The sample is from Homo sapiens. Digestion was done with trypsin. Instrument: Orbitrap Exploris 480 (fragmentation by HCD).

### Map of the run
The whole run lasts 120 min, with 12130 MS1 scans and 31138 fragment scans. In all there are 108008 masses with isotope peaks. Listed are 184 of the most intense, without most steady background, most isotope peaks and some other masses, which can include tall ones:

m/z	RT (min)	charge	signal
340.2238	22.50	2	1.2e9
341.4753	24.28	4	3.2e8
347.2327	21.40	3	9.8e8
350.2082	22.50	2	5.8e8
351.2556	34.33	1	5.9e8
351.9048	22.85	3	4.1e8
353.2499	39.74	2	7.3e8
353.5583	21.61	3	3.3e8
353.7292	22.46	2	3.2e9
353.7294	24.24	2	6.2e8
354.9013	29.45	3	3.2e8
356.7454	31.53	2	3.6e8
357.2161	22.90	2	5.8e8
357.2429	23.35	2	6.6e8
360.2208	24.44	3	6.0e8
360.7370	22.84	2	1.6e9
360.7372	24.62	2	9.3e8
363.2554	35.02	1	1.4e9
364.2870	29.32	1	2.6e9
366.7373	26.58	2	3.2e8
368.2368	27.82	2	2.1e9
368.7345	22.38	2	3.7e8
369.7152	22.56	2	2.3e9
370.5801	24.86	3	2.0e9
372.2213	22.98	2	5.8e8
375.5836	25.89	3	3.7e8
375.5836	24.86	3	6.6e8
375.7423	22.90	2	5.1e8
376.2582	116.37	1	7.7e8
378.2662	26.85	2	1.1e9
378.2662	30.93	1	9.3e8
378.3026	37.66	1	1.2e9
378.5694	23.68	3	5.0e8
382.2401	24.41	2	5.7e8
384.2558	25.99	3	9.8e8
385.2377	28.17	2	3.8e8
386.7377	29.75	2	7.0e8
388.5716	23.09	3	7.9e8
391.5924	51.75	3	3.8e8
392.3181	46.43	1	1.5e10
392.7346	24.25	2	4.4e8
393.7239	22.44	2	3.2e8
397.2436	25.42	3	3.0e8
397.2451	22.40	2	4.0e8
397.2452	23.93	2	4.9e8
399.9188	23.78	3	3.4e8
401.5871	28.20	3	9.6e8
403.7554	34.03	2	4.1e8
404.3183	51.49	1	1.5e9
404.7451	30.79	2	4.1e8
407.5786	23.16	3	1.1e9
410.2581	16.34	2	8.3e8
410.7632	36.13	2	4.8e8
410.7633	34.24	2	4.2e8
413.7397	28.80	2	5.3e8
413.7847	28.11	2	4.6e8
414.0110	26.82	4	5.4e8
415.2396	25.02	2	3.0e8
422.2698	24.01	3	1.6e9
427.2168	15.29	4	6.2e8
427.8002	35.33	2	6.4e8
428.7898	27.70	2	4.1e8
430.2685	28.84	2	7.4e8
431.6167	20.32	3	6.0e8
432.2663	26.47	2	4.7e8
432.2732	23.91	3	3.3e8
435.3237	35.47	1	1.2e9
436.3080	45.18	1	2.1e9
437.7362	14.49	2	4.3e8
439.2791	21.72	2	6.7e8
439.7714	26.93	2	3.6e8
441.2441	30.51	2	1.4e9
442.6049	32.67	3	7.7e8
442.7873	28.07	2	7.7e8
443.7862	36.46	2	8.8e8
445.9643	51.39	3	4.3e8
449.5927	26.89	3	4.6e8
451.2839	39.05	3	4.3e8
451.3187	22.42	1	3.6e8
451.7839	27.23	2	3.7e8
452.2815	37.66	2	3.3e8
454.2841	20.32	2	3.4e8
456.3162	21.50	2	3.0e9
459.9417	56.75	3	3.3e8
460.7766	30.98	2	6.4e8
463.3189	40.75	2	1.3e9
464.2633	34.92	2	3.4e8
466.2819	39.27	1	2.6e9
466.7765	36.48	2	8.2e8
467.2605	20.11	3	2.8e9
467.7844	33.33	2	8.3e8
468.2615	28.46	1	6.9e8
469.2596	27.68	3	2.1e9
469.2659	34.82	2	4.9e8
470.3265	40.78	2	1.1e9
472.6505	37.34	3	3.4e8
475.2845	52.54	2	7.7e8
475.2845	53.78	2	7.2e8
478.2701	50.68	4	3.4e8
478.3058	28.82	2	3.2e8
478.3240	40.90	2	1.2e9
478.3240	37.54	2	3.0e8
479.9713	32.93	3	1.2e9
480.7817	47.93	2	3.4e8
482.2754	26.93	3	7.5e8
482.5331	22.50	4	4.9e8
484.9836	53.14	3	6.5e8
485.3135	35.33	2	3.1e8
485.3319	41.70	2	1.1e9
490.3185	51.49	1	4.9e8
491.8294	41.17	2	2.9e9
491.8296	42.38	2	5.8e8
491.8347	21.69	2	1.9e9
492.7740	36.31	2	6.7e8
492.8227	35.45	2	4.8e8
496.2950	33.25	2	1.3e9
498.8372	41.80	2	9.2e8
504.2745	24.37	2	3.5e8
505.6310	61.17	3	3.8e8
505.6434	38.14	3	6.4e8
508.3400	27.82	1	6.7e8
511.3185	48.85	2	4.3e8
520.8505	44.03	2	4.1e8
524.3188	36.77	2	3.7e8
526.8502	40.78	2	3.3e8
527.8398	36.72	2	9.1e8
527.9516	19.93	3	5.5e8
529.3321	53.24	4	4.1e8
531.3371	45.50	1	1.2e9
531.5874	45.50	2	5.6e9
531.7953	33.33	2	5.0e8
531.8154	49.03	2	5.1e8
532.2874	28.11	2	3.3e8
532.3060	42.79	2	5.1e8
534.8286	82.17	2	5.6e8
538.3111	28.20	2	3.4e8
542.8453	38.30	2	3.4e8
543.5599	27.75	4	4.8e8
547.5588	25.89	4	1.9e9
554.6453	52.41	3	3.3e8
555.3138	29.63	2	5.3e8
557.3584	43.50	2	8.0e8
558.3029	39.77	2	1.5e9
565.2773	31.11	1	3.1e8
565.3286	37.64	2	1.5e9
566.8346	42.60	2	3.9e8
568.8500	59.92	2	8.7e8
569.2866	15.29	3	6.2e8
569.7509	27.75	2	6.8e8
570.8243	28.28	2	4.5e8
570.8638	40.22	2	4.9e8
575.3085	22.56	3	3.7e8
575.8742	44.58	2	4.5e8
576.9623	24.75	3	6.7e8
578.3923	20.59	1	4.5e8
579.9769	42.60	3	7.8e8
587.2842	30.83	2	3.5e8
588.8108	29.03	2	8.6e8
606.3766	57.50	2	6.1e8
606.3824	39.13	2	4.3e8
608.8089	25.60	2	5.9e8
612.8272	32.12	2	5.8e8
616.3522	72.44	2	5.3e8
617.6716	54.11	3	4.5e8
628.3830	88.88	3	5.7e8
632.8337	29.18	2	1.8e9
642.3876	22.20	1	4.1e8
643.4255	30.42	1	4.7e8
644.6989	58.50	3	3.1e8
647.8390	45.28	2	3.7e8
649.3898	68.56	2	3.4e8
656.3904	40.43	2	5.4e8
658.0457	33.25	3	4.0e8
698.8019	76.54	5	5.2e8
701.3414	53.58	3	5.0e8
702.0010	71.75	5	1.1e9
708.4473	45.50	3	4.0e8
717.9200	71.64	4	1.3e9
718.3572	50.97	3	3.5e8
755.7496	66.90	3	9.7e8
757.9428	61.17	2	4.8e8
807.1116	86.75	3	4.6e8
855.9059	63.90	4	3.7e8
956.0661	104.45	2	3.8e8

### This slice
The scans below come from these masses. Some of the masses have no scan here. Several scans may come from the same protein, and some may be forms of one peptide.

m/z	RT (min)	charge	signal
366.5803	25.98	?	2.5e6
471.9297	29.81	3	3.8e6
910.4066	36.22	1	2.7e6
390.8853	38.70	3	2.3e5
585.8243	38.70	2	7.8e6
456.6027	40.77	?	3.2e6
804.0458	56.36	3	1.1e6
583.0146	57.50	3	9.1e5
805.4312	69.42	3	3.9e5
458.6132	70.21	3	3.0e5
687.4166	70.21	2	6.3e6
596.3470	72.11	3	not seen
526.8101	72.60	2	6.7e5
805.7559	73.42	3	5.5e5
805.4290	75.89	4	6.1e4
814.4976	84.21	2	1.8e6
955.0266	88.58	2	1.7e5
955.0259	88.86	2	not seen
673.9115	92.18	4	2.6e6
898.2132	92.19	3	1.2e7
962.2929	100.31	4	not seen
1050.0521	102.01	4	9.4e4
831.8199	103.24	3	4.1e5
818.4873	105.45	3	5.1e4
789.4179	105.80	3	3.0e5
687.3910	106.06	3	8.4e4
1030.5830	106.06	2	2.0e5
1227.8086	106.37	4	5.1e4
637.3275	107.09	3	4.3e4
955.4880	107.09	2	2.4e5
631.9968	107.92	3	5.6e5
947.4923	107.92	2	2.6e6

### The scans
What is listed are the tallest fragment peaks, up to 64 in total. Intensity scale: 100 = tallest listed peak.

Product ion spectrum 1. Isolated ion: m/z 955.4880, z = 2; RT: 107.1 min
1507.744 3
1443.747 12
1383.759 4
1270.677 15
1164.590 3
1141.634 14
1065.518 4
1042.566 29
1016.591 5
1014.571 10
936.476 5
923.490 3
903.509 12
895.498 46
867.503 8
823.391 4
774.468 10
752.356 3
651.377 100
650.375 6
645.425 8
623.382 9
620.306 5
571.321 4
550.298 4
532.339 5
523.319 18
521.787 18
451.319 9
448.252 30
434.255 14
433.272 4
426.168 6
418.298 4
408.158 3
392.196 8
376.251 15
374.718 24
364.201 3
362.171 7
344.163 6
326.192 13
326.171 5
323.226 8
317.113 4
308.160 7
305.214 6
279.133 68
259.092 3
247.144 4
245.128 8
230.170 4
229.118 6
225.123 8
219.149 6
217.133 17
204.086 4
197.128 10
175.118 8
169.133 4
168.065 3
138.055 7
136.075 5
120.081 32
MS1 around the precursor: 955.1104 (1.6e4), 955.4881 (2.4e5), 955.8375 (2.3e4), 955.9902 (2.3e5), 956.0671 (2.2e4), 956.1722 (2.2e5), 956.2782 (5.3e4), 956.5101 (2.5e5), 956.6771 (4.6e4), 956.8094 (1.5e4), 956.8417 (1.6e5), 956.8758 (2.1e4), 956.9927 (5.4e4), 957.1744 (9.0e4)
Annotated peaks: {"279.133": "y2", "426.168": "y3", "376.251": "b1", "523.319": "b2", "651.377": "b3", "895.498": "b5", "1042.566": "b6", "1141.634": "b7", "1270.677": "b8", "1383.759": "b9", "362.171": "y3-CH4SO", "408.158": "y3-H2O", "623.382": "a3", "867.503": "a5", "1014.571": "a6", "923.490": "parent-CH4SO^2", "217.133": "int. PF-CO", "219.149": "int. FV-CO", "229.118": "int. VE", "245.128": "int. PF", "247.144": "int. FV", "392.196": "int. PFF", "620.306": "int. PFFVE", "120.081": "F immonium", "136.075": "Y immonium", "305.214": "cleaved tag"}
Suggested sequence: (tmtpro)-AFQPFFVELTM(ox)PY
Match probability: 99%
Protein: Alpha-2-macroglobulin (A2M, P01023) (or a close relative)

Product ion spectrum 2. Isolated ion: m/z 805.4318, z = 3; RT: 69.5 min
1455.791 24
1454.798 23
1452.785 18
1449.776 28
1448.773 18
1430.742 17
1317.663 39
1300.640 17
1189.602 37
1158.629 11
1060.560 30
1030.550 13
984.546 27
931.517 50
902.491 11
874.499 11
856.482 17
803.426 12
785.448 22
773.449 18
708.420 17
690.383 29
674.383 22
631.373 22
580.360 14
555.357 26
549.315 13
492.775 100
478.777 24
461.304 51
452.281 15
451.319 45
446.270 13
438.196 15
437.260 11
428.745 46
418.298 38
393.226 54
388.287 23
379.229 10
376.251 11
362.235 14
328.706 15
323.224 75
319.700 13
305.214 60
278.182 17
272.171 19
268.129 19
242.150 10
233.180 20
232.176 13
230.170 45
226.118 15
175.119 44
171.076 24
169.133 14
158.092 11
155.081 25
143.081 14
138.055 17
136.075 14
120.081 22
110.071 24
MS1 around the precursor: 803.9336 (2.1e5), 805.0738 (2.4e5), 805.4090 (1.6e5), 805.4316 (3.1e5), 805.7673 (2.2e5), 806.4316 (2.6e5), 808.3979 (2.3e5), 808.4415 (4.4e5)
Annotated peaks: {"175.119": "y1", "446.270": "y4", "674.383": "y6", "773.449": "y7", "874.499": "y8", "931.517": "y9", "1060.560": "y10", "1189.602": "y11", "1317.663": "y12", "1430.742": "y13", "418.298": "b1", "555.357": "b2", "278.182": "b2^2", "328.706": "b3^2", "785.448": "b4", "393.226": "b4^2", "856.482": "b5", "428.745": "b5^2", "984.546": "b6", "492.775": "b6^2", "549.315": "b7^2", "158.092": "y1-NH3", "1300.640": "y12-NH3", "319.700": "b3-H2O^2", "242.150": "int. QI", "110.071": "H immonium", "305.214": "cleaved tag"}
Suggested sequence: (tmtpro)-LHTEAQIQEEGTVVELTGR
Match probability: 99%
Protein: Alpha-2-macroglobulin (A2M, P01023)

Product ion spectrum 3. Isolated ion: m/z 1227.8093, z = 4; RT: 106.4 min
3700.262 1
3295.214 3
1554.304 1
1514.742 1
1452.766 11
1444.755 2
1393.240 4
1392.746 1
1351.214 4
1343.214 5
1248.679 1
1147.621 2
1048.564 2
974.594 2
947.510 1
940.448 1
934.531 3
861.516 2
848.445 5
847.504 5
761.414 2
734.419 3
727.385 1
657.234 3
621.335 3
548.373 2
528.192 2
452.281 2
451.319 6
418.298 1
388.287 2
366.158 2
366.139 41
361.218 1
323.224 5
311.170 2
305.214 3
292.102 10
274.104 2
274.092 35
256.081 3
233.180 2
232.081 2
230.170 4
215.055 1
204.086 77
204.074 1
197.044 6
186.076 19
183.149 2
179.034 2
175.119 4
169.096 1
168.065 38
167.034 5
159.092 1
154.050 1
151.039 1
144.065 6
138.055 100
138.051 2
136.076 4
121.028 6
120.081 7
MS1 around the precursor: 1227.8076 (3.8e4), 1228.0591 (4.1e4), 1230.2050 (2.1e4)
Annotated peaks: {"175.119": "y1", "361.218": "y3", "761.414": "y7", "848.445": "y8", "947.510": "y9", "1048.564": "y10", "1147.621": "y11", "1248.679": "y12", "621.335": "b3", "734.419": "b4", "847.504": "b5", "934.531": "b6", "138.055": "HexNAc fragment", "144.065": "HexNAc fragment", "168.065": "HexNAc-2H2O", "186.076": "HexNAc-H2O", "204.086": "HexNAc", "274.092": "NeuAc-H2O", "292.102": "NeuAc", "366.139": "HexHexNAc", "528.192": "Hex2HexNAc", "657.234": "HexHexNAcNeuAc", "1351.214": "Y0^2", "1452.766": "Y1^2", "1554.304": "Y2^2", "136.076": "Y immonium", "305.214": "cleaved tag"}
Suggested sequence: (tmtpro)-GC(cam)VLLSYLN(HexNAc4Hex5NeuAc2)ETVTVSASLESVR selected as M+2
Match probability: 90%
Protein: Alpha-2-macroglobulin (A2M, P01023)

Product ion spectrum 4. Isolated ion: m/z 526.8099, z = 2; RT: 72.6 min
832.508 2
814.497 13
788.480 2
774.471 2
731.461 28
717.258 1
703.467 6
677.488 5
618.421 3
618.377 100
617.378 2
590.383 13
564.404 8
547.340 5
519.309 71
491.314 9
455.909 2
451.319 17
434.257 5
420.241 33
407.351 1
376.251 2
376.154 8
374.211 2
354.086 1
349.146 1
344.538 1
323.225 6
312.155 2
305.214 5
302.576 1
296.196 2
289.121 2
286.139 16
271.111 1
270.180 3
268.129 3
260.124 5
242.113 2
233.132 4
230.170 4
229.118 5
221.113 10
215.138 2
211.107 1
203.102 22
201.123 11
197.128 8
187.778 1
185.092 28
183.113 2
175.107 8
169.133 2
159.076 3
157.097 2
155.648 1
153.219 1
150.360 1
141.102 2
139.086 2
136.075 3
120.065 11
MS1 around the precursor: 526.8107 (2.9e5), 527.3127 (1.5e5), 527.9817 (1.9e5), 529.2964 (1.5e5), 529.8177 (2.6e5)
Annotated peaks: -
Suggested sequence: not identified

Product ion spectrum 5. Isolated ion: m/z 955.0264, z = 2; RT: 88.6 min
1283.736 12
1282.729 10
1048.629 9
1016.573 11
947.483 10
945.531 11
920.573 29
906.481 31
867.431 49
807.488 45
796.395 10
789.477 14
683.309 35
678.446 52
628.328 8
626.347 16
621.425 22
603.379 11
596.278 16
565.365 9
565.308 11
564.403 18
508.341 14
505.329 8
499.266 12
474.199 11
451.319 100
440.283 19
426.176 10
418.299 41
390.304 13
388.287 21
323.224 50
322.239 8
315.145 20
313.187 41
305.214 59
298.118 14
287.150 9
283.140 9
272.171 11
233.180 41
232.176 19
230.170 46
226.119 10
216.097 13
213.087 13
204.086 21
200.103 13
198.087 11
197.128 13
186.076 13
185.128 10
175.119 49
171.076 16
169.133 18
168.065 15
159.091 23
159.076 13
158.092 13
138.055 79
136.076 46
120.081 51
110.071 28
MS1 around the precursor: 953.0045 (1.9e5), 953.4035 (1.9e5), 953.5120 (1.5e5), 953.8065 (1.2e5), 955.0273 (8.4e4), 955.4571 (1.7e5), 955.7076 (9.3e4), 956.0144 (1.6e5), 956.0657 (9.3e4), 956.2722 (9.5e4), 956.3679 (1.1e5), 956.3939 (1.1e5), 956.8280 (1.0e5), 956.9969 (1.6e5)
Annotated peaks: {"451.319": "y1", "564.403": "y2", "621.425": "y3", "678.446": "y4", "807.488": "y5", "920.573": "y6", "1048.629": "y7", "1282.729": "y9", "185.128": "b2", "313.187": "b3", "499.266": "b4", "789.477": "y5-H2O", "120.081": "F immonium", "159.091": "W immonium", "305.214": "cleaved tag", "1283.736": "y9 iso1"}
Suggested sequence: IAQWQSFQLEGGLK(tmtpro)
Match probability: 99%
Protein: Alpha-2-macroglobulin (A2M, P01023)

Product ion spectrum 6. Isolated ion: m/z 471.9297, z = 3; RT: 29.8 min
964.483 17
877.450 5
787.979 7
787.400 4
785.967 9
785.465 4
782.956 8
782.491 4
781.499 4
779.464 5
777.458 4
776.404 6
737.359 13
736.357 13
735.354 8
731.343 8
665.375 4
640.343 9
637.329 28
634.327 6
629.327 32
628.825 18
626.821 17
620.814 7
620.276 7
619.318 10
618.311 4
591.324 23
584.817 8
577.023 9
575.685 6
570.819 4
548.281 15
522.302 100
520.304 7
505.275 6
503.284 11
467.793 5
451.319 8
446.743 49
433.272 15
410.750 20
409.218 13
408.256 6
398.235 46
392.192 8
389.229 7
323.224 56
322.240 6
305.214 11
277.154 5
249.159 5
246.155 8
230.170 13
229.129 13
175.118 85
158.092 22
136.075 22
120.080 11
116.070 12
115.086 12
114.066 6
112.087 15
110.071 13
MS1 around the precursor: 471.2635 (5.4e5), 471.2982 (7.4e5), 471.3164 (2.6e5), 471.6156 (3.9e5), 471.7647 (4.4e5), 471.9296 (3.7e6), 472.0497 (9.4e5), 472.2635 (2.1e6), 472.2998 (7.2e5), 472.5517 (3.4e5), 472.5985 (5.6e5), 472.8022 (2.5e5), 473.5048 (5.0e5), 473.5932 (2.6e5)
Annotated peaks: {"175.118": "y1", "246.155": "y2", "409.218": "y3", "522.302": "y4", "637.329": "y5", "433.272": "b1", "520.304": "b2", "777.458": "b4", "389.229": "b4^2", "446.743": "b5^2", "503.284": "b6^2", "584.817": "b7^2", "158.092": "y1-NH3", "229.129": "y2-NH3", "392.192": "y3-NH3", "505.275": "y4-NH3", "776.404": "y6-NH3", "877.450": "y7-NH3", "964.483": "y8-NH3", "249.159": "int. LY-CO", "277.154": "int. LY", "548.281": "int. RN(deam)LY", "112.087": "R-NH3 immonium", "136.075": "Y immonium", "305.214": "cleaved tag"}
Suggested sequence: (tmtpro)-QSTRN(deam)LYAR
Match probability: 99%
Protein: Extracellular sulfatase Sulf-1 (SULF1, Q8IWU6)

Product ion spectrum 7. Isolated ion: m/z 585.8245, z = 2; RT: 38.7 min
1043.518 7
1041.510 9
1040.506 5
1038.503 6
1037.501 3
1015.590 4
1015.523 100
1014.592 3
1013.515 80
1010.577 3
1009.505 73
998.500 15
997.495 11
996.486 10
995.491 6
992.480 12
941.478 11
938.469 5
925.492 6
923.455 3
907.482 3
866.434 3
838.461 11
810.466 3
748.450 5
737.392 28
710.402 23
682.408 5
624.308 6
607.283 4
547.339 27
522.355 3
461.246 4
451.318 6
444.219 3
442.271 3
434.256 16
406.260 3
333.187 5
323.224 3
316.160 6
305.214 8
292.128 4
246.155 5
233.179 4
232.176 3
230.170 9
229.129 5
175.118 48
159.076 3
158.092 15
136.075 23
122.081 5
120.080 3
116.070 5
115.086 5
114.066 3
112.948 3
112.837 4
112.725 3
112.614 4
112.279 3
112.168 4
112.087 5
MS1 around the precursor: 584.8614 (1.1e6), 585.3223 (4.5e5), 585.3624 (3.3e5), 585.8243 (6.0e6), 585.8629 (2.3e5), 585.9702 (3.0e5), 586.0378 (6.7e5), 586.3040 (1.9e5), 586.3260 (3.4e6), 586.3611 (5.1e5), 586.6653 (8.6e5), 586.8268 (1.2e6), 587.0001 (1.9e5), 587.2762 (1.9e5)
Annotated peaks: {"175.118": "y1", "246.155": "y2", "333.187": "y3", "461.246": "y4", "624.308": "y5", "737.392": "y6", "434.256": "b1", "547.339": "b2", "710.402": "b3", "838.461": "b4", "925.492": "b5", "158.092": "y1-NH3", "229.129": "y2-NH3", "316.160": "y3-NH3", "444.219": "y4-NH3", "607.283": "y5-NH3", "907.482": "b5-H2O", "406.260": "a1", "682.408": "a3", "810.466": "a4", "112.087": "R-NH3 immonium", "136.075": "Y immonium", "305.214": "cleaved tag"}
Suggested sequence: (tmtpro)-ELYQSAR
Match probability: 99%
Protein: Extracellular sulfatase Sulf-1 (SULF1, Q8IWU6)

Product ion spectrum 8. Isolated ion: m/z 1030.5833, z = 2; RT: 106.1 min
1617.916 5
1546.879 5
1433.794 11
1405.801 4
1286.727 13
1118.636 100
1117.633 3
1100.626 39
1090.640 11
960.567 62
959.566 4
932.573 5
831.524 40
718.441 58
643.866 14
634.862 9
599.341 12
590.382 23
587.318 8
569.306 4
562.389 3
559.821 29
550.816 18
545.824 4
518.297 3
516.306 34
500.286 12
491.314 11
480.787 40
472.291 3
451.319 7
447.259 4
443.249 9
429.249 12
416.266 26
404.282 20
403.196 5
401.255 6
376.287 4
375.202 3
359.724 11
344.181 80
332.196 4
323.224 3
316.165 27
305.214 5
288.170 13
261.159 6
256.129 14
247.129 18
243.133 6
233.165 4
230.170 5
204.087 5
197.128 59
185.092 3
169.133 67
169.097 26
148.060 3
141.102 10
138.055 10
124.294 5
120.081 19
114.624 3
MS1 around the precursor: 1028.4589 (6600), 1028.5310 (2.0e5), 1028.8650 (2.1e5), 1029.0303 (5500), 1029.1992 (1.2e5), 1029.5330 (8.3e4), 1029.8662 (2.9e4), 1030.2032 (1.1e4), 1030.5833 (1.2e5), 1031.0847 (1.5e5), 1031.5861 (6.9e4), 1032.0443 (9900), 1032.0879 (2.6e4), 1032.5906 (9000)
Annotated peaks: {"148.060": "y1", "247.129": "y2", "344.181": "y3", "443.249": "y4", "404.282": "b1", "491.314": "b2", "590.382": "b3", "718.441": "b4", "831.524": "b5", "960.567": "b6", "1118.636": "b8", "1286.727": "b10", "1433.794": "b11", "1546.879": "b12", "1617.916": "b13", "1100.626": "b8-H2O", "376.287": "a1", "562.389": "a3", "932.573": "a6", "1090.640": "a8", "1405.801": "a11", "141.102": "int. PA-CO", "169.097": "int. PA", "169.133": "int. VP-CO", "185.092": "int. SP", "197.128": "int. VP", "233.165": "int. FL-CO", "243.133": "int. LE", "256.129": "int. ASP", "261.159": "int. FL", "316.165": "int. PAF", "332.196": "int. AFL", "403.196": "int. SPAF", "429.249": "int. PAFL", "500.286": "int. PAFLA", "120.081": "F immonium", "305.214": "cleaved tag"}
Suggested sequence: (tmtpro)-VSVQLEASPAFLAVPVE
Match probability: 99%
Protein: Alpha-2-macroglobulin (A2M, P01023)

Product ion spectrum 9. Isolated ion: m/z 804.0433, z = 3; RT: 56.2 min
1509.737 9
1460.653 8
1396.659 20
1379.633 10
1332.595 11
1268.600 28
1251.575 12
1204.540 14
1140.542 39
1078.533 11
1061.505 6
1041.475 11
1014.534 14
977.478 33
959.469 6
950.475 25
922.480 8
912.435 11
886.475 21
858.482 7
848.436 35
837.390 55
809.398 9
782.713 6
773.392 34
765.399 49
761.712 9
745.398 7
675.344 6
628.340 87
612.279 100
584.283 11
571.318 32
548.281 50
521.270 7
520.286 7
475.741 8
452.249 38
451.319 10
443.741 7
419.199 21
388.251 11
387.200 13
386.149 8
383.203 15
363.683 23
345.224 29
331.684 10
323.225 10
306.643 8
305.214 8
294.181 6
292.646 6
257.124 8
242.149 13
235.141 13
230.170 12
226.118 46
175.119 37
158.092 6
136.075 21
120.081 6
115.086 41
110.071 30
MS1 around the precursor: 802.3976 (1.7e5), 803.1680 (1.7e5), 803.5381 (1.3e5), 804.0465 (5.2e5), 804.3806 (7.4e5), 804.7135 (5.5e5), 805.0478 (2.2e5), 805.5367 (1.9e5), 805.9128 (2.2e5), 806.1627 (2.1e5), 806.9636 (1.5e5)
Annotated peaks: {"175.119": "y1", "345.224": "y3", "571.318": "y5", "628.340": "y6", "765.399": "y7", "383.203": "y7^2", "912.435": "y8", "1041.475": "y9", "1204.540": "y10", "1332.595": "y11", "1460.653": "y12", "452.249": "b1", "612.279": "b2", "837.390": "b4", "950.475": "b5", "1078.533": "b6", "158.092": "y1-NH3", "848.436": "y8-CH4SO", "977.478": "y9-CH4SO", "1140.542": "y10-CH4SO", "1268.600": "y11-CH4SO", "1396.659": "y12-CH4SO", "1509.737": "y13-CH4SO", "548.281": "b2-CH4SO", "773.392": "b4-CH4SO", "886.475": "b5-CH4SO", "1014.534": "b6-CH4SO", "1061.505": "b6-NH3", "584.283": "a2", "809.398": "a4", "922.480": "a5", "782.713": "parent-CH4SO^3", "226.118": "int. PQ", "242.149": "int. QL", "257.124": "int. QQ", "386.149": "int. C(cam)PQ", "110.071": "H immonium", "136.075": "Y immonium", "305.214": "cleaved tag"}
Suggested sequence: (tmtpro)-M(ox)C(cam)PQLQQYEM(ox)HGPEGLR
Match probability: 99%
Protein: Alpha-2-macroglobulin (A2M, P01023)

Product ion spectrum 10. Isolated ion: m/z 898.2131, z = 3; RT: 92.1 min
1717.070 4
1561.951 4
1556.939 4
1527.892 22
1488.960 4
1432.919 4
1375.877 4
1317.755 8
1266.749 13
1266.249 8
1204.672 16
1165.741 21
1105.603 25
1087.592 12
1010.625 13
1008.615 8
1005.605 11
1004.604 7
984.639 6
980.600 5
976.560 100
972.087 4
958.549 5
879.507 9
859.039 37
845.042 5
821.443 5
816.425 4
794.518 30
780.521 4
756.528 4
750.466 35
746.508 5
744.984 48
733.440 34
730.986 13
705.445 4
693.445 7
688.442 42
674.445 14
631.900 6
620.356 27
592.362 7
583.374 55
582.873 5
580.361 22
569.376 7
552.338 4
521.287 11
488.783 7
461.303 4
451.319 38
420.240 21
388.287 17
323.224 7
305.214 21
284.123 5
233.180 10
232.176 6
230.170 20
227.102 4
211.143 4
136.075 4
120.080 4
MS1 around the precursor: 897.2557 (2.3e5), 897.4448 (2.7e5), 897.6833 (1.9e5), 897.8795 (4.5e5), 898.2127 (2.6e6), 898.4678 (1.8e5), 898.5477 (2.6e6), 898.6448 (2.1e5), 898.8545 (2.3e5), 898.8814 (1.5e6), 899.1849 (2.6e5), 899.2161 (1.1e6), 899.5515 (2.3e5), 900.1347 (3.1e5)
Annotated peaks: {"451.319": "y1", "580.361": "y2", "693.445": "y3", "750.466": "y4", "879.507": "y5", "976.560": "y6", "488.783": "y6^2", "1105.603": "y7", "1204.672": "y8", "1317.755": "y9", "1527.892": "y11", "980.600": "y12^2", "420.240": "b1", "521.287": "b2", "620.356": "b3", "733.440": "b4", "1165.741": "b5", "583.374": "b5^2", "631.900": "b6^2", "1375.877": "b7", "688.442": "b7^2", "1488.960": "b8", "744.984": "b8^2", "794.518": "b9^2", "1717.070": "b10", "859.039": "b10^2", "972.087": "b12^2", "958.549": "y6-H2O", "1087.592": "y7-H2O", "592.362": "a3", "705.445": "a4", "211.143": "int. PL", "227.102": "int. EP", "284.123": "int. PEG", "552.338": "int. PLLVE", "746.508": "int. TVIK(tmtpro)", "756.528": "int. IK(tmtpro)PL", "305.214": "cleaved tag"}
Suggested sequence: (tmtpro)-DTVIK(tmtpro)PLLVEPEGLEK(tmtpro)
Match probability: 99%
Protein: Alpha-2-macroglobulin (A2M, P01023)

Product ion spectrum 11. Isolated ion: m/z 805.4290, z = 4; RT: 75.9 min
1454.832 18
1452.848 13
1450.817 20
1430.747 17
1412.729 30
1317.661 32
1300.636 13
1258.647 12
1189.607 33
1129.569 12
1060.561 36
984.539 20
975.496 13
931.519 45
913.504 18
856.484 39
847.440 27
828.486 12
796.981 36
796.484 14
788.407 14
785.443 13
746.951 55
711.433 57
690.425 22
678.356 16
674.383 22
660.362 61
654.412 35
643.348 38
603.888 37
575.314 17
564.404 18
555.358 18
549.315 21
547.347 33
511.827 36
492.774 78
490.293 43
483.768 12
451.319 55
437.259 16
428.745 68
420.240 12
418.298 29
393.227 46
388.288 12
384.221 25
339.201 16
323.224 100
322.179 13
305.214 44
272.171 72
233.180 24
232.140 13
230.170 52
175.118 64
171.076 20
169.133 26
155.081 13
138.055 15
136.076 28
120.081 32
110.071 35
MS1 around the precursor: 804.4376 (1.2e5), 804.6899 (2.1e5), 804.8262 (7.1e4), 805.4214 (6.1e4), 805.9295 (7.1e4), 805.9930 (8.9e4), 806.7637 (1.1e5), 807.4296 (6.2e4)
Annotated peaks: {"175.118": "y1", "418.298": "b1", "555.358": "b2", "785.443": "b4", "393.227": "b4^2", "856.484": "b5", "428.745": "b5^2", "984.539": "b6", "492.774": "b6^2", "549.315": "b7^2", "384.221": "b4-H2O^2", "483.768": "b6-H2O^2", "828.486": "a5", "110.071": "H immonium", "305.214": "cleaved tag"}
Suggested sequence: (tmtpro)-LHTEAQIQEEGTVVELTGRQSSEITR selected as M+3
Match probability: 90%
Protein: Alpha-2-macroglobulin (A2M, P01023)

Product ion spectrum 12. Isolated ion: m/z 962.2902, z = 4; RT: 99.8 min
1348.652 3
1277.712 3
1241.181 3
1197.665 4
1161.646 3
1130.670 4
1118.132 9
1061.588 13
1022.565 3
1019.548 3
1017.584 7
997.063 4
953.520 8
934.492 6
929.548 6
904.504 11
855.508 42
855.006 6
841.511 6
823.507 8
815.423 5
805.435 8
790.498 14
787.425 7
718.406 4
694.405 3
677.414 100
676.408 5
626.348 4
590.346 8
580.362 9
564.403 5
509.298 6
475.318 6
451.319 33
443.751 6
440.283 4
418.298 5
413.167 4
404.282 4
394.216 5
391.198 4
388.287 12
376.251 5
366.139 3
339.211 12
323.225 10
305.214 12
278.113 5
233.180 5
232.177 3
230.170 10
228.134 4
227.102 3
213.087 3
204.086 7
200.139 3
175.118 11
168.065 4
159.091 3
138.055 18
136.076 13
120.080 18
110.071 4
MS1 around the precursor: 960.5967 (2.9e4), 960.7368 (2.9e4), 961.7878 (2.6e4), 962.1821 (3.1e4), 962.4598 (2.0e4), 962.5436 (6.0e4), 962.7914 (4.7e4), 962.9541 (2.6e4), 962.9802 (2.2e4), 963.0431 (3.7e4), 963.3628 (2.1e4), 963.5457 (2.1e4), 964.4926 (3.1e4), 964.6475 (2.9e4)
Annotated peaks: {"451.319": "y1", "580.362": "y2", "677.414": "y3", "339.211": "y3^2", "790.498": "y4", "376.251": "b1", "475.318": "b2", "590.346": "b3", "718.406": "b4", "805.435": "b5", "904.504": "b6", "1017.584": "b7", "1130.670": "b8", "1277.712": "b9", "855.508": "b10^2", "997.063": "b13^2", "1061.588": "b14^2", "1118.132": "b15^2", "1161.646": "b16^2", "787.425": "b5-H2O", "200.139": "int. NL-CO", "213.087": "int. PD", "227.102": "int. PE", "228.134": "int. NL", "278.113": "int. YN", "391.198": "int. YNL", "413.167": "int. PDAE", "136.076": "Y immonium", "305.214": "cleaved tag"}
Suggested sequence: (tmtpro)-AVDQSVLLM(ox)K(tmtpro)PDAELSASSVYNLLPEK(tmtpro)
Match probability: 99%
Protein: Alpha-2-macroglobulin (A2M, P01023)

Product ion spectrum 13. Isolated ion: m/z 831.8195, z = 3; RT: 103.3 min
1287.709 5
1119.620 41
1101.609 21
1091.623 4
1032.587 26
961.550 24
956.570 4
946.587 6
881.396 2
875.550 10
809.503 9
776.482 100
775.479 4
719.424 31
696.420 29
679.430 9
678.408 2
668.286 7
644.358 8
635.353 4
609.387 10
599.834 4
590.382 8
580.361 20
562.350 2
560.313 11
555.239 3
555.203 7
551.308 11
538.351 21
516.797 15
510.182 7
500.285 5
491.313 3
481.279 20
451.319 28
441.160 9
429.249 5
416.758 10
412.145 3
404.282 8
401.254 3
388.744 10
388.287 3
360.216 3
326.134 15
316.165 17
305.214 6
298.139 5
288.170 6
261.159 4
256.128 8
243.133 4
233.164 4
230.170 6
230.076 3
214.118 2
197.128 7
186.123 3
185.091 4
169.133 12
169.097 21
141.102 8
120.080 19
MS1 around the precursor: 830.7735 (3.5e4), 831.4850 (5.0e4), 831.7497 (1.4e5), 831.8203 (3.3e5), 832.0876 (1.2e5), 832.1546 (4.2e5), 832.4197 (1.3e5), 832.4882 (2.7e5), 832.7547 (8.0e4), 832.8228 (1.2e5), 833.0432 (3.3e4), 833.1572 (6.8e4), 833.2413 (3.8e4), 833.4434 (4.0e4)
Compared with scan 8, this peptide measures about 433.28 Da heavier. Shared peaks include scan 8's b1, b2 and b3.
Annotated peaks: {"451.319": "y1", "580.361": "y2", "679.430": "y3", "776.482": "y4", "388.744": "y4^2", "875.550": "y5", "946.587": "y6", "404.282": "b1", "491.313": "b2", "590.382": "b3", "719.424": "b4", "961.550": "b6", "1032.587": "b7", "1119.620": "b8", "1287.709": "b10", "562.350": "y2-H2O", "1101.609": "b8-H2O", "1091.623": "a8", "141.102": "int. PA-CO", "169.097": "int. PA", "169.133": "int. VP-CO", "185.091": "int. SP", "197.128": "int. VP", "233.164": "int. FL-CO", "243.133": "int. Q(deam)L", "256.128": "int. ASP", "261.159": "int. FL", "316.165": "int. PAF", "429.249": "int. PAFL", "500.285": "int. PAFLA", "120.080": "F immonium", "305.214": "cleaved tag"}
Suggested sequence: (tmtpro)-VSVQ(deam)LEASPAFLAVPVEK(tmtpro)
Match probability: 99%
Protein: Alpha-2-macroglobulin (A2M, P01023)

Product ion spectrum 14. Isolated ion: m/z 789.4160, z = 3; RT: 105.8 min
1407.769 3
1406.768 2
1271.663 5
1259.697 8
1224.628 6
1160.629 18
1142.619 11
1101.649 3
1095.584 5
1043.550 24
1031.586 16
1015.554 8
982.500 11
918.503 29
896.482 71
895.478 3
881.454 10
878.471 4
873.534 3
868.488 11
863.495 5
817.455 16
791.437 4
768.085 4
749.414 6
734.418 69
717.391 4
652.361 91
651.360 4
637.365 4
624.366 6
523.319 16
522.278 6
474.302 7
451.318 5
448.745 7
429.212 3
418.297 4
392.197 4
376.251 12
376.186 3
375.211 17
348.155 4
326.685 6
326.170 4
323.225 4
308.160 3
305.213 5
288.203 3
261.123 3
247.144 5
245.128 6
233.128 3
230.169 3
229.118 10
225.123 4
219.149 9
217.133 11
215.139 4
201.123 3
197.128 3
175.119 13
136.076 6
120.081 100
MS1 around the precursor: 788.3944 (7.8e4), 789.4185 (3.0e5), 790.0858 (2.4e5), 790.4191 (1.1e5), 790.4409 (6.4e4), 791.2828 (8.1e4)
Annotated peaks: {"175.119": "y1", "288.203": "y2", "474.302": "y4", "637.365": "y5", "734.418": "y6", "881.454": "y7", "982.500": "y8", "1095.584": "y9", "1224.628": "y10", "376.251": "b1", "523.319": "b2", "652.361": "b3", "749.414": "b4", "896.482": "b5", "1043.550": "b6", "1142.619": "b7", "1271.663": "b8", "717.391": "y6-NH3", "817.455": "y7-CH4SO", "918.503": "y8-CH4SO", "1031.586": "y9-CH4SO", "1160.629": "y10-CH4SO", "1259.697": "y11-CH4SO", "1406.768": "y12-CH4SO", "878.471": "b5-H2O", "624.366": "a3", "868.488": "a5", "1015.554": "a6", "768.085": "parent-CH4SO^3", "197.128": "int. LT-H2O", "201.123": "int. VE-CO", "215.139": "int. LT", "217.133": "int. PF-CO", "219.149": "int. FV-CO", "229.118": "int. VE", "233.128": "int. PY-CO", "245.128": "int. PF", "247.144": "int. FV", "261.123": "int. PY", "348.155": "int. PYS", "376.186": "int. FVE", "392.197": "int. PFF", "120.081": "F immonium", "136.076": "Y immonium", "305.213": "cleaved tag", "1407.769": "y12-CH4SO iso1"}
Suggested sequence: (tmtpro)-AFQ(deam)PFFVELTM(ox)PYSVIR
Match probability: 99%
Protein: Alpha-2-macroglobulin (A2M, P01023) (or a close relative)

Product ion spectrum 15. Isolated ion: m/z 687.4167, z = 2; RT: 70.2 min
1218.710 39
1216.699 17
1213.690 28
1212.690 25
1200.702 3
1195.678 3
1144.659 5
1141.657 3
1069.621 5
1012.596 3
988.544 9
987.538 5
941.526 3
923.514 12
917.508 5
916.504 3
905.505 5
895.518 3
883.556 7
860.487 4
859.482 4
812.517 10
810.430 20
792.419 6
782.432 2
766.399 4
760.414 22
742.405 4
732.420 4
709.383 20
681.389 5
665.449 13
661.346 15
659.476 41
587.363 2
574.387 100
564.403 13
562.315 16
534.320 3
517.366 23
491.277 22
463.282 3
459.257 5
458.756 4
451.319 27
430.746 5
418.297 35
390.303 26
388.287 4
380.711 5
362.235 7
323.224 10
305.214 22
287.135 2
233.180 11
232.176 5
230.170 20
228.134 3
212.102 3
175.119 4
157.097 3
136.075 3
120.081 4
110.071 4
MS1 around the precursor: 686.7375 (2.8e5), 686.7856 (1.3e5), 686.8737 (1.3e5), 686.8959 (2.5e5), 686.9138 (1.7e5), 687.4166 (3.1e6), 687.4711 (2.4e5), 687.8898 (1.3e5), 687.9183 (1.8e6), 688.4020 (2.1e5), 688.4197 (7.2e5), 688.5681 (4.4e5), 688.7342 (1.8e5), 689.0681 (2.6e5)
Annotated peaks: {"451.319": "y1", "564.403": "y2", "665.449": "y3", "812.517": "y4", "883.556": "y5", "1012.596": "y6", "362.235": "b1", "491.277": "b2", "562.315": "b3", "709.383": "b4", "810.430": "b5", "923.514": "b6", "792.419": "b5-H2O", "905.505": "b6-H2O", "463.282": "a2", "534.320": "a3", "681.389": "a4", "782.432": "a5", "895.518": "a6", "120.081": "F immonium", "305.214": "cleaved tag"}
Suggested sequence: (tmtpro)-GEAFTLK(tmtpro)
Match probability: 99%
Protein: Alpha-2-macroglobulin (A2M, P01023)

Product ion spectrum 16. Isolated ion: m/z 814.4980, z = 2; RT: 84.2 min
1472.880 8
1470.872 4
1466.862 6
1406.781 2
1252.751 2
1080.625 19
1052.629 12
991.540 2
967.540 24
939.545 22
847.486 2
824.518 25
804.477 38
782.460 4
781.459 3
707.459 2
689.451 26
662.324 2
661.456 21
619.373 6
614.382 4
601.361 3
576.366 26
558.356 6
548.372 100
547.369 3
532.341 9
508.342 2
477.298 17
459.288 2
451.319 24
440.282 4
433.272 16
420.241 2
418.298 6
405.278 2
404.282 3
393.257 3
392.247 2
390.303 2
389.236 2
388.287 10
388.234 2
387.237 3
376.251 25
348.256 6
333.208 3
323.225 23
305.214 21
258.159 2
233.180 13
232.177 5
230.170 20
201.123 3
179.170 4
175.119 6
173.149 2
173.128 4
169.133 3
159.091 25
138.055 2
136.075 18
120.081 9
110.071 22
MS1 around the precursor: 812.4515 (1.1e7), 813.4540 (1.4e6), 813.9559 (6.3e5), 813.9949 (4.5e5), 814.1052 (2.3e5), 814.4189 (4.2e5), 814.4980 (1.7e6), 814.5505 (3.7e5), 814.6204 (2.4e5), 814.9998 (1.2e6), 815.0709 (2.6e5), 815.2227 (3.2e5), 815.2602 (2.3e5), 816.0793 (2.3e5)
Annotated peaks: {"451.319": "y1", "548.372": "y2", "661.456": "y3", "824.518": "y4", "939.545": "y5", "1052.629": "y6", "1252.751": "y8", "376.251": "b1", "477.298": "b2", "576.366": "b3", "689.451": "b4", "804.477": "b5", "967.540": "b6", "1080.625": "b7", "459.288": "b2-H2O", "558.356": "b3-H2O", "348.256": "a1", "173.128": "int. TV-CO", "201.123": "int. TV", "136.075": "Y immonium", "305.214": "cleaved tag"}
Suggested sequence: (tmtpro)-ATVLN(deam)YLPK(tmtpro)
Match probability: 99%
Protein: Alpha-2-macroglobulin (A2M, P01023) (or a close relative)

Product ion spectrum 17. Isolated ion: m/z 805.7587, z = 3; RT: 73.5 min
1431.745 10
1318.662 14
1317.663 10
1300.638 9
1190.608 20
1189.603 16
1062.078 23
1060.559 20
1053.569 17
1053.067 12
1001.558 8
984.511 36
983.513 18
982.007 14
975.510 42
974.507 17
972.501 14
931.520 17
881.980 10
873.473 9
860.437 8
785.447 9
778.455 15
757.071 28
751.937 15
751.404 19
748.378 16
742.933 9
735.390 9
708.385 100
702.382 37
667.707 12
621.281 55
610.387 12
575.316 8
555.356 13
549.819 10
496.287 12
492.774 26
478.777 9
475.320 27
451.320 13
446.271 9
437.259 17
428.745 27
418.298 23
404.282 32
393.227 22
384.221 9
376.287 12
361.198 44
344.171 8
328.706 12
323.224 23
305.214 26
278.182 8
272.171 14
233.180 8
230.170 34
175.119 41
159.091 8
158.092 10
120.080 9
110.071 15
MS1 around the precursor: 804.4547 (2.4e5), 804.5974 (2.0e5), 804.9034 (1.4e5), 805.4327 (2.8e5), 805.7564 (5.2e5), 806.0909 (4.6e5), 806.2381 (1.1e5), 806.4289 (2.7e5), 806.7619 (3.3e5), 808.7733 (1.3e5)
Compared with scan 2, the neutral mass is about 0.98 Da heavier. Shared peaks include that scan's b4^2, b5^2, b6^2, y1, y4, y9, y10 and y11.
Annotated peaks: {"175.119": "y1", "446.271": "y4", "575.316": "y5", "931.520": "y9", "1060.559": "y10", "1189.603": "y11", "418.298": "b1", "555.356": "b2", "278.182": "b2^2", "328.706": "b3^2", "785.447": "b4", "393.227": "b4^2", "428.745": "b5^2", "492.774": "b6^2", "158.092": "y1-NH3", "1300.638": "y12-H2O", "384.221": "b4-H2O^2", "110.071": "H immonium", "305.214": "cleaved tag", "1190.608": "y11 iso1"}
Suggested sequence: (tmtpro)-LHTEAQIQ(deam)EEGTVVELTGR
Match probability: 70%
Alternatives: (tmtpro)-LHTEAQ(deam)IQEEGTVVELTGR 10%
Localization is not certain.
Protein: Alpha-2-macroglobulin (A2M, P01023), if the peptide is right

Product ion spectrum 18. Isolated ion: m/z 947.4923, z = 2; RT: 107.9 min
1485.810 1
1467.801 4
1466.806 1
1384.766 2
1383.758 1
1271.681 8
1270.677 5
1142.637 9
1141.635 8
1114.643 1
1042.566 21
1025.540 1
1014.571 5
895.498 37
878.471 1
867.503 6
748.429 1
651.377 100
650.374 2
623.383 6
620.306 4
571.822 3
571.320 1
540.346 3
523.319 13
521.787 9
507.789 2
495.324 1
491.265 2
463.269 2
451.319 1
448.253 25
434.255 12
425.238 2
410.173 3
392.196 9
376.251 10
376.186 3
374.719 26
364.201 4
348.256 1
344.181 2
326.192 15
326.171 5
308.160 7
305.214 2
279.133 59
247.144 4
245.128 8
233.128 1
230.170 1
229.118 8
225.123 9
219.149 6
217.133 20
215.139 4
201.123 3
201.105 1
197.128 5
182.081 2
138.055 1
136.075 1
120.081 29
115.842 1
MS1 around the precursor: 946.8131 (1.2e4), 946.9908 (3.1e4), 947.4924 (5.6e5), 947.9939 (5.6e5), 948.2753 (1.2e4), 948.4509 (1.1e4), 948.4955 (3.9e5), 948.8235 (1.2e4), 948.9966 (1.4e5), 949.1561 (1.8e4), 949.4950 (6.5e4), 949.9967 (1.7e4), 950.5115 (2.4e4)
Against scan 1, the neutral mass is about 15.99 Da lighter. The peaks in common include that scan's b2, b3, b5, b6, b7, b8, b9 and y2. Shifted by that mass: that scan's y3 to 410.173.
Annotated peaks: {"182.081": "y1", "279.133": "y2", "410.173": "y3", "376.251": "b1", "523.319": "b2", "651.377": "b3", "748.429": "b4", "895.498": "b5", "1042.566": "b6", "1141.635": "b7", "1270.677": "b8", "1383.758": "b9", "878.471": "b5-NH3", "1025.540": "b6-NH3", "1466.806": "b10-H2O", "348.256": "a1", "495.324": "a2", "623.383": "a3", "867.503": "a5", "1014.571": "a6", "197.128": "int. LT-H2O", "201.123": "int. VE-CO", "215.139": "int. LT", "217.133": "int. PF-CO", "219.149": "int. FV-CO", "229.118": "int. VE", "245.128": "int. PF", "247.144": "int. FV", "326.171": "int. ELT-H2O", "344.181": "int. ELT", "376.186": "int. FVE", "392.196": "int. PFF", "491.265": "int. PFFV", "620.306": "int. PFFVE", "120.081": "F immonium", "136.075": "Y immonium", "305.214": "cleaved tag", "1142.637": "b7 iso1", "1384.766": "b9 iso1"}
Suggested sequence: (tmtpro)-AFQPFFVELTMPY
Match probability: 99%
Protein: Alpha-2-macroglobulin (A2M, P01023) (or a close relative)

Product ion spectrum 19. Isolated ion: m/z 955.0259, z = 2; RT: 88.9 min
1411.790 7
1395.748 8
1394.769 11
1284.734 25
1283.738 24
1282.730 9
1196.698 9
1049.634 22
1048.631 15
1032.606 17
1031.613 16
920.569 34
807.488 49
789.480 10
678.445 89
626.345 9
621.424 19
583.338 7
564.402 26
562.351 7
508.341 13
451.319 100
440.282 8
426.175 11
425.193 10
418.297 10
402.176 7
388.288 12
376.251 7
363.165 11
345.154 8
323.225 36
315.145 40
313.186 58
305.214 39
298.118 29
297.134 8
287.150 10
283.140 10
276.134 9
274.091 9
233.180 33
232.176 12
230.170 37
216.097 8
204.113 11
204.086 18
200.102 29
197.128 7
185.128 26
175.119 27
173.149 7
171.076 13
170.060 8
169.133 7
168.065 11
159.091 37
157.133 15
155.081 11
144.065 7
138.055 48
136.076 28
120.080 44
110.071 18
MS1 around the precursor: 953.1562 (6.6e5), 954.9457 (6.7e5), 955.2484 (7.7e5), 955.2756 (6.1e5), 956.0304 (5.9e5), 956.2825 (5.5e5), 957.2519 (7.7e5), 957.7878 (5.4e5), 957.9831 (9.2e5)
Same precursor as scan 5 and at about the same time. The peaks in common include that scan's y1, y2, y3, y4, y5, y6, y7 and y9.
Annotated peaks: {"451.319": "y1", "564.402": "y2", "621.424": "y3", "678.445": "y4", "807.488": "y5", "920.569": "y6", "1048.631": "y7", "1282.730": "y9", "185.128": "b2", "313.186": "b3", "789.480": "y5-H2O", "157.133": "a2", "200.102": "int. AQ", "216.097": "int. QS", "276.134": "int. FQ", "287.150": "int. QW-CO", "315.145": "int. QW", "345.154": "int. QSF-H2O", "363.165": "int. QSF", "402.176": "int. WQS", "120.080": "F immonium", "159.091": "W immonium", "305.214": "cleaved tag"}
Suggested sequence: IAQWQSFQLEGGLK(tmtpro)
Match probability: 99%
Protein: Alpha-2-macroglobulin (A2M, P01023)

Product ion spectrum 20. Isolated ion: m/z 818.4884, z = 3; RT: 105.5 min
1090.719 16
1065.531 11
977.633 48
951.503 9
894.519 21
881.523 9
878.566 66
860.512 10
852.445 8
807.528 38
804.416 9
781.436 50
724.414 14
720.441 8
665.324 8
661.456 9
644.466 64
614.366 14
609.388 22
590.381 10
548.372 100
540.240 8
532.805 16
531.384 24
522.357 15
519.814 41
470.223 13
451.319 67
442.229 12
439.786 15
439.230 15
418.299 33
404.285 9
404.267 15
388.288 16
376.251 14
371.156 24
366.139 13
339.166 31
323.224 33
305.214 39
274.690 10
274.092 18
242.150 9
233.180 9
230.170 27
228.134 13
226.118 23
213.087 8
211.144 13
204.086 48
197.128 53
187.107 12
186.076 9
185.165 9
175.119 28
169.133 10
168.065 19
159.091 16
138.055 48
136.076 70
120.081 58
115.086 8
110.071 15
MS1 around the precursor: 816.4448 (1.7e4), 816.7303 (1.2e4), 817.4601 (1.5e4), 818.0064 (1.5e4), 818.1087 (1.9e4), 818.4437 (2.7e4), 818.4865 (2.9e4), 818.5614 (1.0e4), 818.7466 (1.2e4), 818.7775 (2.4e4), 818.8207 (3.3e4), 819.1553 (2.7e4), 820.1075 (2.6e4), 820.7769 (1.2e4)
Annotated peaks: {"451.319": "y1", "522.357": "y2", "609.388": "y3", "724.414": "y4", "781.436": "y5", "894.519": "y6", "418.299": "b1", "531.384": "b2", "644.466": "b3", "807.528": "b4", "878.566": "b5", "977.633": "b6", "1090.719": "b7", "371.156": "int. PTGD", "470.223": "int. PTGDV", "136.076": "Y immonium", "305.214": "cleaved tag"}
Suggested sequence: (tmtpro)-LLIYAVLPTGDVIGDSAK(tmtpro)
Match probability: 99%
Protein: Alpha-2-macroglobulin (A2M, P01023)

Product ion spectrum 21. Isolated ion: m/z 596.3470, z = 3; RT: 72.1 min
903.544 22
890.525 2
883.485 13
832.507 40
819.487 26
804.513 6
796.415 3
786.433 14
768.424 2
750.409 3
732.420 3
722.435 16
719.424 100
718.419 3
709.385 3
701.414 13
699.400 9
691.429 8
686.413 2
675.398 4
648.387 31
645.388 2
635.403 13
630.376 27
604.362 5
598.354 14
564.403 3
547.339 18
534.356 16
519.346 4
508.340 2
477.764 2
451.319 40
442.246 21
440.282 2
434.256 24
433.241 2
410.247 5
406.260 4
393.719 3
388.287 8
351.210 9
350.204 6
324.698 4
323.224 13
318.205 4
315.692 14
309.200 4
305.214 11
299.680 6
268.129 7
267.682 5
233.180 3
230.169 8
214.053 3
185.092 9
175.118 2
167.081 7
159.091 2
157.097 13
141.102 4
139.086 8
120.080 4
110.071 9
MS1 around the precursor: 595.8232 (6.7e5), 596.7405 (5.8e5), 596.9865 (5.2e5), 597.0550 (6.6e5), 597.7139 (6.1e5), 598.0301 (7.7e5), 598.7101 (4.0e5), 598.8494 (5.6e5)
Annotated peaks: {"451.319": "y1", "598.354": "y2", "299.680": "y2^2", "699.400": "y3", "350.204": "y3^2", "786.433": "y4", "393.719": "y4^2", "883.485": "y5", "442.246": "y5^2", "477.764": "y6^2", "434.256": "b1", "547.339": "b2", "648.387": "b3", "719.424": "b4", "832.507": "b5", "903.544": "b6", "534.356": "y2-CH4SO", "267.682": "y2-CH4SO^2", "635.403": "y3-CH4SO", "318.205": "y3-CH4SO^2", "722.435": "y4-CH4SO", "768.424": "y4-H2O", "819.487": "y5-CH4SO", "410.247": "y5-CH4SO^2", "433.241": "y5-H2O^2", "890.525": "y6-CH4SO", "630.376": "b3-H2O", "701.414": "b4-H2O", "406.260": "a1", "519.346": "a2", "691.429": "a4", "804.513": "a5", "157.097": "int. PS-CO", "167.081": "int. PS-H2O", "185.092": "int. PS", "305.214": "cleaved tag"}
Suggested sequence: (tmtpro)-EITALAPSTM(ox)K(tmtpro) selected as M+1
Match probability: 90%
Protein: Actin, cytoplasmic 2 (ACTG1, P63261) (or a close relative)

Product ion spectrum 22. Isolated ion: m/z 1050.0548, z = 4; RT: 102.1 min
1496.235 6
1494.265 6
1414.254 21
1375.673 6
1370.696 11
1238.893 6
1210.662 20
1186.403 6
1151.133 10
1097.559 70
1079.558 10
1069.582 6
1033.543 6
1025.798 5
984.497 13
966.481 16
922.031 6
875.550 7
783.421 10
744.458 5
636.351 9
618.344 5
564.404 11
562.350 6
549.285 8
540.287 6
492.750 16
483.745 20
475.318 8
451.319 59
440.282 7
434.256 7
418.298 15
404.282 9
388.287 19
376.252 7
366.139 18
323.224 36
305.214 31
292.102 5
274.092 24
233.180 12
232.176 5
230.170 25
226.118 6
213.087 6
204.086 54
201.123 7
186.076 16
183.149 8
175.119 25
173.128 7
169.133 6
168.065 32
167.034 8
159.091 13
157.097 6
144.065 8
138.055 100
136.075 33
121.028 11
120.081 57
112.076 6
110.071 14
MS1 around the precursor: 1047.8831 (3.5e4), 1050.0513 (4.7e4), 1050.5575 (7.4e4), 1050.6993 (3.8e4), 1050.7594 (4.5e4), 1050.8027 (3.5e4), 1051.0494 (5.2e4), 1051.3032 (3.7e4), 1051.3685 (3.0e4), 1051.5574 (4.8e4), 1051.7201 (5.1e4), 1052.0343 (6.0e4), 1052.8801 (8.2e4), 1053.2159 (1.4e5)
Annotated peaks: {"175.119": "y1", "549.285": "y10^2", "922.031": "y14^2", "1151.133": "y18^2", "1414.254": "y24^2", "434.256": "b1", "636.351": "b3", "783.421": "b4", "984.497": "b6", "1210.662": "b8", "1370.696": "b9", "1494.265": "b22^2", "618.344": "b3-H2O", "966.481": "b6-H2O", "1079.558": "b7-H2O", "120.081": "F immonium", "305.214": "cleaved tag"}
Suggested sequence: (tmtpro)-ETTFNSLLC(cam)PSGGEVSEELSLK(tmtpro)LPPNVVEESAR
Match probability: 90%
Protein: Alpha-2-macroglobulin (A2M, P01023)

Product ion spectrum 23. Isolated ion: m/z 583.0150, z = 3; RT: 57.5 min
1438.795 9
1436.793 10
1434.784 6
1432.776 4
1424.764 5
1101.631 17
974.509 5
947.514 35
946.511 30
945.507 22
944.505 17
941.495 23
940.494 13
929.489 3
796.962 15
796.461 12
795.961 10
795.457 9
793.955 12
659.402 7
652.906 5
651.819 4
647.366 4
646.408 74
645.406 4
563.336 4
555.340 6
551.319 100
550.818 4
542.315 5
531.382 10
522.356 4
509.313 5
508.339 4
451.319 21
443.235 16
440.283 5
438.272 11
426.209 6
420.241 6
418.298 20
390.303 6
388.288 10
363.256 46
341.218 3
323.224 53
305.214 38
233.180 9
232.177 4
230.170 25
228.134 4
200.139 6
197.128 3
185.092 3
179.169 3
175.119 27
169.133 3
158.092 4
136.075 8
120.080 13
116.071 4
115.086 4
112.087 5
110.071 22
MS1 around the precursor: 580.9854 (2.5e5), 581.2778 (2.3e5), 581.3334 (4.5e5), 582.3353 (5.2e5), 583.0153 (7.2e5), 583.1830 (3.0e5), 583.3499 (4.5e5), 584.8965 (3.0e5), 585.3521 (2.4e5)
Annotated peaks: {"175.119": "y1", "443.235": "y4", "438.272": "y5^2", "1101.631": "y7", "551.319": "y7^2", "418.298": "b1", "531.382": "b2", "646.408": "b3", "652.906": "b6^2", "158.092": "y1-NH3", "426.209": "y4-NH3", "542.315": "y7-H2O^2", "390.303": "a1", "659.402": "int. PEK(tmtpro)", "112.087": "R-NH3 immonium", "305.214": "cleaved tag"}
Suggested sequence: (tmtpro)-LLDPEK(tmtpro)PGNR
Match probability: 99%
Protein: Extracellular sulfatase Sulf-1 (SULF1, Q8IWU6)

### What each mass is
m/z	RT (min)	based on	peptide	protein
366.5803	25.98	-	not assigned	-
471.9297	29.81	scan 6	(tmtpro)-QSTRN(deam)LYAR	SULF1
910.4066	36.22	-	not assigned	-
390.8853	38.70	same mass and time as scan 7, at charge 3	(tmtpro)-ELYQSAR	SULF1
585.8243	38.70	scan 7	(tmtpro)-ELYQSAR	SULF1
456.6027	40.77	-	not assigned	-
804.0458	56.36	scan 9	(tmtpro)-M(ox)C(cam)PQLQQYEM(ox)HGPEGLR	A2M
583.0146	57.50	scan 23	(tmtpro)-LLDPEK(tmtpro)PGNR	SULF1
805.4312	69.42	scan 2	(tmtpro)-LHTEAQIQEEGTVVELTGR	A2M
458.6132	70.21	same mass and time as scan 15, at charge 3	(tmtpro)-GEAFTLK(tmtpro)	A2M
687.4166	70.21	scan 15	(tmtpro)-GEAFTLK(tmtpro)	A2M
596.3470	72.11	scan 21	(tmtpro)-EITALAPSTM(ox)K(tmtpro) selected as M+1	ACTG1 (or a close relative)
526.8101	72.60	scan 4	not assigned	-
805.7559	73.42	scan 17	(tmtpro)-LHTEAQIQ(deam)EEGTVVELTGR (uncertain)	A2M, if the peptide is right
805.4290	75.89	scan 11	(tmtpro)-LHTEAQIQEEGTVVELTGRQSSEITR selected as M+3	A2M
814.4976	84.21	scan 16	(tmtpro)-ATVLN(deam)YLPK(tmtpro)	A2M (or a close relative)
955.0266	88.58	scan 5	IAQWQSFQLEGGLK(tmtpro)	A2M
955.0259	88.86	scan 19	IAQWQSFQLEGGLK(tmtpro)	A2M
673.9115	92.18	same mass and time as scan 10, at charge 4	(tmtpro)-DTVIK(tmtpro)PLLVEPEGLEK(tmtpro)	A2M
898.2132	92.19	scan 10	(tmtpro)-DTVIK(tmtpro)PLLVEPEGLEK(tmtpro)	A2M
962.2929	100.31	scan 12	(tmtpro)-AVDQSVLLM(ox)K(tmtpro)PDAELSASSVYNLLPEK(tmtpro)	A2M
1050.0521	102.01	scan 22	(tmtpro)-ETTFNSLLC(cam)PSGGEVSEELSLK(tmtpro)LPPNVVEESAR	A2M
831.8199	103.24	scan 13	(tmtpro)-VSVQ(deam)LEASPAFLAVPVEK(tmtpro)	A2M
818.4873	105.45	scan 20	(tmtpro)-LLIYAVLPTGDVIGDSAK(tmtpro)	A2M
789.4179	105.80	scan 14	(tmtpro)-AFQ(deam)PFFVELTM(ox)PYSVIR	A2M (or a close relative)
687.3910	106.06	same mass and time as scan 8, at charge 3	(tmtpro)-VSVQLEASPAFLAVPVE	A2M
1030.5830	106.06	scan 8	(tmtpro)-VSVQLEASPAFLAVPVE	A2M
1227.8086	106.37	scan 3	(tmtpro)-GC(cam)VLLSYLN(HexNAc4Hex5NeuAc2)ETVTVSASLESVR selected as M+2	A2M
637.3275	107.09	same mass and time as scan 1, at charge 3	(tmtpro)-AFQPFFVELTM(ox)PY	A2M (or a close relative)
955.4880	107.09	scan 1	(tmtpro)-AFQPFFVELTM(ox)PY	A2M (or a close relative)
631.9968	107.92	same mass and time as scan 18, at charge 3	(tmtpro)-AFQPFFVELTMPY	A2M (or a close relative)
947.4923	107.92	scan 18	(tmtpro)-AFQPFFVELTMPY	A2M (or a close relative)

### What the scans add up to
- Scans 1, 2, 3, 5, 8, 9, 10, 11, 12, 13, 14, 15, 16, 18, 19, 20 and 22: 15 peptides of Alpha-2-macroglobulin (A2M, P01023). These scans cover residues 47-68, 175-188, 320-345, 540-557, 599-625, 688-704, 788-820, 824-841 and 897-945 of its 1474 residues. 3 of the peptides could also come from a close relative. Scan 17 may belong here too.
- Scans 6, 7 and 23: 3 peptides of Extracellular sulfatase Sulf-1 (SULF1, Q8IWU6). These scans cover residues 388-397, 487-495 and 631-637 of its 871 residues.